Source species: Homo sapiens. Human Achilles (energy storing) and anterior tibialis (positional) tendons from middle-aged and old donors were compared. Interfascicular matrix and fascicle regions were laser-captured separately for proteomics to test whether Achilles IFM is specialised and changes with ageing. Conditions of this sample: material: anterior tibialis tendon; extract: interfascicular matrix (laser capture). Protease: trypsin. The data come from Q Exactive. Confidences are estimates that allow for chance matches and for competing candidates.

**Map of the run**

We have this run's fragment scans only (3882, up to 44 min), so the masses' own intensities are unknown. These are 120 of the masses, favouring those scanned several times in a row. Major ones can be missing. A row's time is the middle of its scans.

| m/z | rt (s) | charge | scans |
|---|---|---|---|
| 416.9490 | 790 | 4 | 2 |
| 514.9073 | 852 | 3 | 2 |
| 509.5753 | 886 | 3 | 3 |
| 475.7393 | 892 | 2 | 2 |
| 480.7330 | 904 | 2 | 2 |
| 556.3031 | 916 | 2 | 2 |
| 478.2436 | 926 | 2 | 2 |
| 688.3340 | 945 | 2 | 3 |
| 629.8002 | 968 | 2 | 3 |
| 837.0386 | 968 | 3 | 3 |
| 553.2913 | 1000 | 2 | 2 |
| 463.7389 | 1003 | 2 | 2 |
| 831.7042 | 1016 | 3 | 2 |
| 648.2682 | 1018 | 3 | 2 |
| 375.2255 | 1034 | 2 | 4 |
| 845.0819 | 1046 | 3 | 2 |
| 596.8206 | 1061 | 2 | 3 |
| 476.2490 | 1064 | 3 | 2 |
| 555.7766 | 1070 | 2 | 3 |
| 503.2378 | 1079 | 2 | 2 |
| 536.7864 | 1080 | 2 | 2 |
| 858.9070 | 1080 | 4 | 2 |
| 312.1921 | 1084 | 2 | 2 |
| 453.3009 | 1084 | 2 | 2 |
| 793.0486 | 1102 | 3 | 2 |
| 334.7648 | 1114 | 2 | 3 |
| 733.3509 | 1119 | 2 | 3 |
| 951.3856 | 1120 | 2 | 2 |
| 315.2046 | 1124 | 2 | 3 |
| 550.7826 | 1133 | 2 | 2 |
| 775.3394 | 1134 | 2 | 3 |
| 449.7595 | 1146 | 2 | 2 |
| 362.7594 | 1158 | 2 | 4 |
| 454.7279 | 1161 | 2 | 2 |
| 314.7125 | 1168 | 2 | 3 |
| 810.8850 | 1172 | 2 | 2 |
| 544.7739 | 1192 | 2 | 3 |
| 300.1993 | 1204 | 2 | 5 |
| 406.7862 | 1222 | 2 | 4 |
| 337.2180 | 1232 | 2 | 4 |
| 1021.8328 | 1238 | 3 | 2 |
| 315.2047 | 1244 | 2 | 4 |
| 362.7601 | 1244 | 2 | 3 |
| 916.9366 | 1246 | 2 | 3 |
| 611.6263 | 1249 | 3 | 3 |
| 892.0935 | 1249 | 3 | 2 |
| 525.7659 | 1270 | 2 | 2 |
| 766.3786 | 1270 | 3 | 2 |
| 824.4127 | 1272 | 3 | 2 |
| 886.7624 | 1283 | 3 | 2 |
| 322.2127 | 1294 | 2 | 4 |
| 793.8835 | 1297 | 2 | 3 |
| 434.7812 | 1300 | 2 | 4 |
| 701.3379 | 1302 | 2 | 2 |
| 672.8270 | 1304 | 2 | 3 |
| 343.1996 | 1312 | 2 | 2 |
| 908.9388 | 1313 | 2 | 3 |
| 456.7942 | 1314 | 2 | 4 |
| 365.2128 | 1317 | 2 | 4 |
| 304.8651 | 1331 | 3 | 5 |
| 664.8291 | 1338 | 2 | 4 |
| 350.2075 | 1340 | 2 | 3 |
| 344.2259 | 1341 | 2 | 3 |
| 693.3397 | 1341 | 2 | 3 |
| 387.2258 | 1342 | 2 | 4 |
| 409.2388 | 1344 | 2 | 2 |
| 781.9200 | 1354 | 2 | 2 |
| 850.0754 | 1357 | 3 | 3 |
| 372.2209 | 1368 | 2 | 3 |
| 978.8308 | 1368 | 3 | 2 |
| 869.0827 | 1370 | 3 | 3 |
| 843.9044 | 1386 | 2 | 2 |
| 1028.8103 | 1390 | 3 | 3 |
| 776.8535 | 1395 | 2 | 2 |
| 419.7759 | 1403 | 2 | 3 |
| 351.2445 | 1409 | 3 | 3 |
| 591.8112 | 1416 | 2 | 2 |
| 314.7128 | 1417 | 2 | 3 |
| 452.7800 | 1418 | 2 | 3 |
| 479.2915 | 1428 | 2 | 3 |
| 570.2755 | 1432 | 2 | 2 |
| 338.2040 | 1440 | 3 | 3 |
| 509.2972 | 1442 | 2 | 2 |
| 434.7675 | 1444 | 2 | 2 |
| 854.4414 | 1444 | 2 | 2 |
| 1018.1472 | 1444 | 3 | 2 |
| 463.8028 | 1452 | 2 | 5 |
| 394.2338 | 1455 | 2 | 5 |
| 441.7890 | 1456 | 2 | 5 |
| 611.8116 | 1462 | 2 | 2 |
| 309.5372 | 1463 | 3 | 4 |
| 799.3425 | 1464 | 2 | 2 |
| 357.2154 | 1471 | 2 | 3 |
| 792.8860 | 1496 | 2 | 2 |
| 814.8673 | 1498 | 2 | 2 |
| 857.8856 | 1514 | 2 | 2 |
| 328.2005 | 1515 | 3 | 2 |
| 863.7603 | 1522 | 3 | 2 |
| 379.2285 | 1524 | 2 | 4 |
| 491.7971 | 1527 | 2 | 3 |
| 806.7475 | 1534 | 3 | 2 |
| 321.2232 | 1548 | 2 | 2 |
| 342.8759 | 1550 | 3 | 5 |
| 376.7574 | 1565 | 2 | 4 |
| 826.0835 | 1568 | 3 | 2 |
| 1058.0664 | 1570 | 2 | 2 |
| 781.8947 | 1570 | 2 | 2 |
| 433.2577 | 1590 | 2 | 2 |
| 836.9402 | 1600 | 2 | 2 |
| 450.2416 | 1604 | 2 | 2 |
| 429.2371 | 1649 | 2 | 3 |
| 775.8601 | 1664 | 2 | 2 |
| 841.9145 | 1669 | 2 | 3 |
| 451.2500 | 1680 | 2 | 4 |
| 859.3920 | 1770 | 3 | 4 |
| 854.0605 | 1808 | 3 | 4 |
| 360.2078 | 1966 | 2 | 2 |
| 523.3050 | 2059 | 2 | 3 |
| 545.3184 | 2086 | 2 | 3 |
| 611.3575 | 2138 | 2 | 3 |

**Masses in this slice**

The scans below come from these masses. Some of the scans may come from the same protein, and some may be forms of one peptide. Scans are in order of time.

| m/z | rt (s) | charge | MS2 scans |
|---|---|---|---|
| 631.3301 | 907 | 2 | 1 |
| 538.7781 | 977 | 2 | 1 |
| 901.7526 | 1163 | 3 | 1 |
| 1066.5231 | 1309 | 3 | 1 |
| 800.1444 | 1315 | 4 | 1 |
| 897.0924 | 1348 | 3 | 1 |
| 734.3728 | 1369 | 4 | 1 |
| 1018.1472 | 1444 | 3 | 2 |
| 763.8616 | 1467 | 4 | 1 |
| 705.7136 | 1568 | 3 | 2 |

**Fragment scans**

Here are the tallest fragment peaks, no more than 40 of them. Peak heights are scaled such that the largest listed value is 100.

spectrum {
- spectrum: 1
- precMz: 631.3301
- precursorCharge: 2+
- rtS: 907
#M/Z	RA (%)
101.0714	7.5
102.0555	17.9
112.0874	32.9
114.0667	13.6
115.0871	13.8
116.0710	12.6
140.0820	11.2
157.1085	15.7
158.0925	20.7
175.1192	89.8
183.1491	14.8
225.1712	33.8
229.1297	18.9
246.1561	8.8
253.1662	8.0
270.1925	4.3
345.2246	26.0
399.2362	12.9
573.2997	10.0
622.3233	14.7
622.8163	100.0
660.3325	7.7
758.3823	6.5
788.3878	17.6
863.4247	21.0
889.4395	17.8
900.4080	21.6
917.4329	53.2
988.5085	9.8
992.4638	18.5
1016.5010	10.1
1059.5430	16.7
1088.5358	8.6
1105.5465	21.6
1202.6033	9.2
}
Fragment annotation:
175.1192	y1
246.1561	y2
345.2246	y3
863.4247	y8
992.4638	y9
1105.5465	y10
270.1925	b2
399.2362	b3
573.2997	b5
660.3325	b6
788.3878	b7
917.4329	b8
1016.5010	b9
157.1085	y1-H2O
158.0925	y1-NH3
229.1297	y2-NH3
758.3823	y7-H2O
253.1662	b2-NH3
900.4080	b8-NH3
889.4395	a8
988.5085	a9
622.3233	p-H2O++
622.8163	p-NH3++
101.0714	immonium Q
102.0555	immonium E
112.0874	immonium R-NH3
Sequence: RLESSSQEVAR
Probability correct: 99%

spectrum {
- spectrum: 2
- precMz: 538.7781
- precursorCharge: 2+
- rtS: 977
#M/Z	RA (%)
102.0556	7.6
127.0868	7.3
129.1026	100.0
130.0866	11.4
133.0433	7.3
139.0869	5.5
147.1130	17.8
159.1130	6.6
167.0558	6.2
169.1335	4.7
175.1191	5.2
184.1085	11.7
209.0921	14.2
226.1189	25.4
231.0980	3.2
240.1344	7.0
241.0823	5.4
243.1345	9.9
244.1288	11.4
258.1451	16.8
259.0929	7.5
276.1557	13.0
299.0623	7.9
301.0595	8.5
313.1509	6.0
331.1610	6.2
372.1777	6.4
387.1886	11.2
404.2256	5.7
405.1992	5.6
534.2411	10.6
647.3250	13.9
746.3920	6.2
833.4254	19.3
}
Fragment annotation:
147.1130	y1
276.1557	y2
405.1992	y3
534.2411	y4
647.3250	y5
746.3920	y6
833.4254	y7
244.1288	b2
331.1610	b3
129.1026	y1-H2O
130.0866	y1-NH3
258.1451	y2-H2O
387.1886	y3-H2O
226.1189	b2-H2O
313.1509	b3-H2O
231.0980	internal-EE-CO
241.0823	internal-EE-H2O
243.1345	internal-LE
259.0929	internal-EE
372.1777	internal-LEE
102.0556	immonium E
Sequence: DKSVLEEEK
Probability correct: 99%

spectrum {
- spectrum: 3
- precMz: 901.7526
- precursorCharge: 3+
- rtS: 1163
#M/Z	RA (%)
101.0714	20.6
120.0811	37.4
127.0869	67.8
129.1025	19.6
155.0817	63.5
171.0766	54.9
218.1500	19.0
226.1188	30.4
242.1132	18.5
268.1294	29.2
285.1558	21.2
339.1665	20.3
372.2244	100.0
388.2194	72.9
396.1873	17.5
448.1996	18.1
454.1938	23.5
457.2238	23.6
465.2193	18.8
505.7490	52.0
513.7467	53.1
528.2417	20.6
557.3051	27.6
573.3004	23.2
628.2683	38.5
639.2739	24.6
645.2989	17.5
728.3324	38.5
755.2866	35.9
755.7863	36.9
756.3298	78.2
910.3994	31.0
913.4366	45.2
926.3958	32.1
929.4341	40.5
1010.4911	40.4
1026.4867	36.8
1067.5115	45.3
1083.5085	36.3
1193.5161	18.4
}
Fragment annotation:
218.1500	y2
372.2244	y4
557.3051	y6
913.4366	y10
457.2238	y10++
1010.4911	y11
505.7490	y11++
1067.5115	y12
242.1132	b3
756.3298	b8
926.3958	b10
1193.5161	b13
129.1025	y1-H2O
101.0714	a2
728.3324	a8
226.1188	internal-GPA
268.1294	internal-P[Oxidation]GP
339.1665	internal-P[Oxidation]GPA
396.1873	internal-P[Oxidation]GPAG
454.1938	internal-PP[Oxidation]GAD
628.2683	internal-P[Oxidation]GDRGE
120.0811	immonium F
Sequence: GAP[Oxidation]GDRGEP[Oxidation]GPP[Oxidation]GPAGFAGPP[Oxidation]GADGQPGAK
Probability correct: 15%
Could also be: GAP[Oxidation]GDRGEP[Oxidation]GPP[Oxidation]GPAGFAGPPGADGQP[Oxidation]GAK, probability 15%; none of these, probability 70%
Positional isomers that this scan does not fully resolve.

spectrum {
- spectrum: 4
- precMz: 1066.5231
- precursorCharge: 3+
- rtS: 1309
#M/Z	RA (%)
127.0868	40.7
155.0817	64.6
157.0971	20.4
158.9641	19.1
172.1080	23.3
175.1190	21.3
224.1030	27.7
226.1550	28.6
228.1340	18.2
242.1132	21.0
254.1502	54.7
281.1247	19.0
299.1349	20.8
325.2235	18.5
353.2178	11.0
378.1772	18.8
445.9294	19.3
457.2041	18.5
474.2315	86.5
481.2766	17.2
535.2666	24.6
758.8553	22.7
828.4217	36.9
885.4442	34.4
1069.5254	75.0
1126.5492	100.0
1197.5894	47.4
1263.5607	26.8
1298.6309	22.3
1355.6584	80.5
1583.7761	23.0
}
Fragment annotation:
175.1190	y1
474.2315	y4
828.4217	y8
885.4442	y9
1069.5254	y11
535.2666	y11++
1126.5492	y12
1197.5894	y13
1298.6309	y14
1355.6584	y15
155.0817	b2
242.1132	b3
299.1349	b4
1263.5607	b14
758.8553	b17++
457.2041	y4-NH3
224.1030	b3-H2O
281.1247	b4-H2O
378.1772	b5-H2O
127.0868	a2
157.0971	internal-GV
228.1340	internal-VGA
254.1502	internal-PGV
353.2178	internal-PGVV
481.2766	internal-PGVVGA
Sequence: GPSGPP[Oxidation]GPDGNKGEPGVVGAVGTAGPSGPSGLP[Oxidation]GER
Probability correct: 35%
Could also be: none of these, probability 65%

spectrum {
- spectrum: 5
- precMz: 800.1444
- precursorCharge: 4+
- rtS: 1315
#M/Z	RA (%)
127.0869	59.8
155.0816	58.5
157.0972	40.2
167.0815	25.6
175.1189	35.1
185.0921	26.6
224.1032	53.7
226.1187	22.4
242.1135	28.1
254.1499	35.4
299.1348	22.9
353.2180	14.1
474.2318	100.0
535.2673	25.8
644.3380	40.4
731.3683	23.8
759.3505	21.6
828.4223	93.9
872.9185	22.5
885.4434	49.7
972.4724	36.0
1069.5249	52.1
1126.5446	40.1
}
Fragment annotation:
175.1189	y1
474.2318	y4
644.3380	y6
731.3683	y7
828.4223	y8
885.4434	y9
972.4724	y10
1069.5249	y11
535.2673	y11++
1126.5446	y12
155.0816	b2
242.1135	b3
299.1348	b4
224.1032	b3-H2O
127.0869	a2
157.0972	internal-GV
167.0815	internal-PS-H2O
185.0921	internal-PS
226.1187	internal-AGP
254.1499	internal-PGV
353.2180	internal-PGVV
Sequence: GPSGPP[Oxidation]GPDGNKGEPGVVGAVGTAGPSGPSGLP[Oxidation]GER
Probability correct: 20%
Could also be: GPSGPPGPDGNKGEP[Oxidation]GVVGAVGTAGPSGPSGLP[Oxidation]GER, probability 20%; none of these, probability 60%
Positional isomers that this scan does not fully resolve.

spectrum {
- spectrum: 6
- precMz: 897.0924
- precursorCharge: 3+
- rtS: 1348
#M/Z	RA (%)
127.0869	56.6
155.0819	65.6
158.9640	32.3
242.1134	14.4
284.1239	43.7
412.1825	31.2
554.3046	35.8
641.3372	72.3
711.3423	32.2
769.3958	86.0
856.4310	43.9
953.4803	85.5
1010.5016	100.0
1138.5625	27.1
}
Fragment annotation:
554.3046	y6
641.3372	y7
769.3958	y9
856.4310	y10
953.4803	y11
1010.5016	y12
1138.5625	y13
711.3423	y16++
127.0869	internal-GP-CO
155.0819	internal-GP
242.1134	internal-GSP
284.1239	internal-PGE
412.1825	internal-PGEQ
Sequence: GFSGLQGPP[Oxidation]GPP[Oxidation]GSPGEQGPSGASGPAGPR
Probability correct: 30%
Could also be: none of these, probability 70%

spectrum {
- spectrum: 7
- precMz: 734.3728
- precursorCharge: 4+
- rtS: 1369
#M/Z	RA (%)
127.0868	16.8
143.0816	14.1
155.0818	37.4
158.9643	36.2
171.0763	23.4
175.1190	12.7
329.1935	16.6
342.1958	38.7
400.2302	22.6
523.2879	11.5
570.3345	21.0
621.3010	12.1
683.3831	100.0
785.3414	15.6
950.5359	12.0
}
Fragment annotation:
175.1190	y1
329.1935	y3
400.2302	y4
570.3345	y6
683.3831	y7
342.1958	y7++
950.5359	y10
155.0818	b2
523.2879	b6
127.0868	a2
143.0816	internal-P[Oxidation]G-CO
171.0763	internal-P[Oxidation]G
Sequence: GPTGPIGPP[Oxidation]GPAGQP[Oxidation]GDKGEGGAPGLP[Oxidation]GIAGPR
Probability correct: 25%
Could also be: none of these, probability 75%

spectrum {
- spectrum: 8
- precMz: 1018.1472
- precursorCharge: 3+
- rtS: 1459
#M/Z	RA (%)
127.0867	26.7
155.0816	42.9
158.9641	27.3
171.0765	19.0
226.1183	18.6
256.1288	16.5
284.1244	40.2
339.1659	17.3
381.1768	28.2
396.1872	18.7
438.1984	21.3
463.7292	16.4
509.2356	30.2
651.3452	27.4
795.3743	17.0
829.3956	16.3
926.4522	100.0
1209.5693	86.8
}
Fragment annotation:
829.3956	y9
926.4522	y10
463.7292	y10++
1209.5693	y13
795.3743	y17++
127.0867	internal-GP-CO
155.0816	internal-GP
171.0765	internal-P[Oxidation]G
226.1183	internal-PQ
284.1244	internal-PGE
339.1659	internal-PP[Oxidation]GA
381.1768	internal-P[Oxidation]GPP[Oxidation]
396.1872	internal-P[Oxidation]GPQ
438.1984	internal-P[Oxidation]GPP[Oxidation]G
509.2356	internal-P[Oxidation]GPP[Oxidation]GA
Sequence: GLP[Oxidation]GPP[Oxidation]GAP[Oxidation]GPQGFQGPPGEPGEPGASGPMGPR
Probability correct: 30%
Could also be: none of these, probability 70%

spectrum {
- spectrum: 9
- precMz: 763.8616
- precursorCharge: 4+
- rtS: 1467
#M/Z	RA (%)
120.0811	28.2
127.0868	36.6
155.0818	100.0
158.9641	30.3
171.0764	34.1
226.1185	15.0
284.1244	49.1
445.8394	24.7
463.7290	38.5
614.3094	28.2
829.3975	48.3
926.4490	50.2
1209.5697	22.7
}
Fragment annotation:
614.3094	y6
829.3975	y9
926.4490	y10
463.7290	y10++
1209.5697	y13
127.0868	internal-GP-CO
155.0818	internal-GP
171.0764	internal-P[Oxidation]G
226.1185	internal-PQ
284.1244	internal-GEP
120.0811	immonium F
Sequence: GLP[Oxidation]GPP[Oxidation]GAPGPQGFQGPP[Oxidation]GEPGEPGASGPMGPR
Probability correct: 15%
Could also be: GLP[Oxidation]GPP[Oxidation]GAP[Oxidation]GPQGFQGPPGEPGEPGASGPMGPR, probability 15%; none of these, probability 70%
Positional isomers that this scan does not fully resolve.

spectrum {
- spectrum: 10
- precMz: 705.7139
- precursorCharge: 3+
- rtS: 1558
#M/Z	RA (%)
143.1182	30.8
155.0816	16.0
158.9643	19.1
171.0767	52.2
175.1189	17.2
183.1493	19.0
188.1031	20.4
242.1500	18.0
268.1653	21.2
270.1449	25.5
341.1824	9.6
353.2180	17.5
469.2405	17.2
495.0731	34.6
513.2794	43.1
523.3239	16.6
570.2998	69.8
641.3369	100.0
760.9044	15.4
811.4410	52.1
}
Fragment annotation:
175.1189	y1
513.2794	y5
570.2998	y6
641.3369	y7
811.4410	y9
341.1824	b4
143.1182	a2
155.0816	internal-GP
171.0767	internal-P[Oxidation]G
242.1500	internal-GIA
268.1653	internal-GPL
270.1449	internal-P[Oxidation]GV
469.2405	internal-P[Oxidation]GVAGA
Sequence: GLP[Oxidation]GVAGAVGEP[Oxidation]GPLGIAGPP[Oxidation]GAR
Probability correct: 35%
Could also be: none of these, probability 65%

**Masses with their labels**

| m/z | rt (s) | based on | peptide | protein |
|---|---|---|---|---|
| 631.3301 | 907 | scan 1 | RLESSSQEVAR | MYOC |
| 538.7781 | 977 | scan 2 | DKSVLEEEK | MYOC |
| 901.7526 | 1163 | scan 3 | GAP[Oxidation]GDRGEP[Oxidation]GPP[Oxidation]GPAGFAGPP[Oxidation]GADGQPGAK (only a guess) | COL1A1, if the peptide is right |
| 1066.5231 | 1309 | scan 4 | GPSGPP[Oxidation]GPDGNKGEPGVVGAVGTAGPSGPSGLP[Oxidation]GER (only a guess) | COL1A2, if the peptide is right |
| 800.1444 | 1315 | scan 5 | GPSGPP[Oxidation]GPDGNKGEPGVVGAVGTAGPSGPSGLP[Oxidation]GER (only a guess) | COL1A2, if the peptide is right |
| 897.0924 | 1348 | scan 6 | GFSGLQGPP[Oxidation]GPP[Oxidation]GSPGEQGPSGASGPAGPR (only a guess) | COL1A1, if the peptide is right |
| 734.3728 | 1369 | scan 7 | GPTGPIGPP[Oxidation]GPAGQP[Oxidation]GDKGEGGAPGLP[Oxidation]GIAGPR (only a guess) | COL3A1, if the peptide is right |
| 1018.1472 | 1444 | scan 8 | GLP[Oxidation]GPP[Oxidation]GAP[Oxidation]GPQGFQGPPGEPGEPGASGPMGPR (only a guess) | COL1A1, if the peptide is right |
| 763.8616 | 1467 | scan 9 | GLP[Oxidation]GPP[Oxidation]GAPGPQGFQGPP[Oxidation]GEPGEPGASGPMGPR (only a guess) | COL1A1, if the peptide is right |
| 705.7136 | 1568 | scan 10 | GLP[Oxidation]GVAGAVGEP[Oxidation]GPLGIAGPP[Oxidation]GAR (only a guess) | COL1A2, if the peptide is right |

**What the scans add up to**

- Scans 1 and 2: 2 peptides of Myocilin (MYOC, Q99972). These scans cover residues 148-156 and 169-179 of its 504 residues.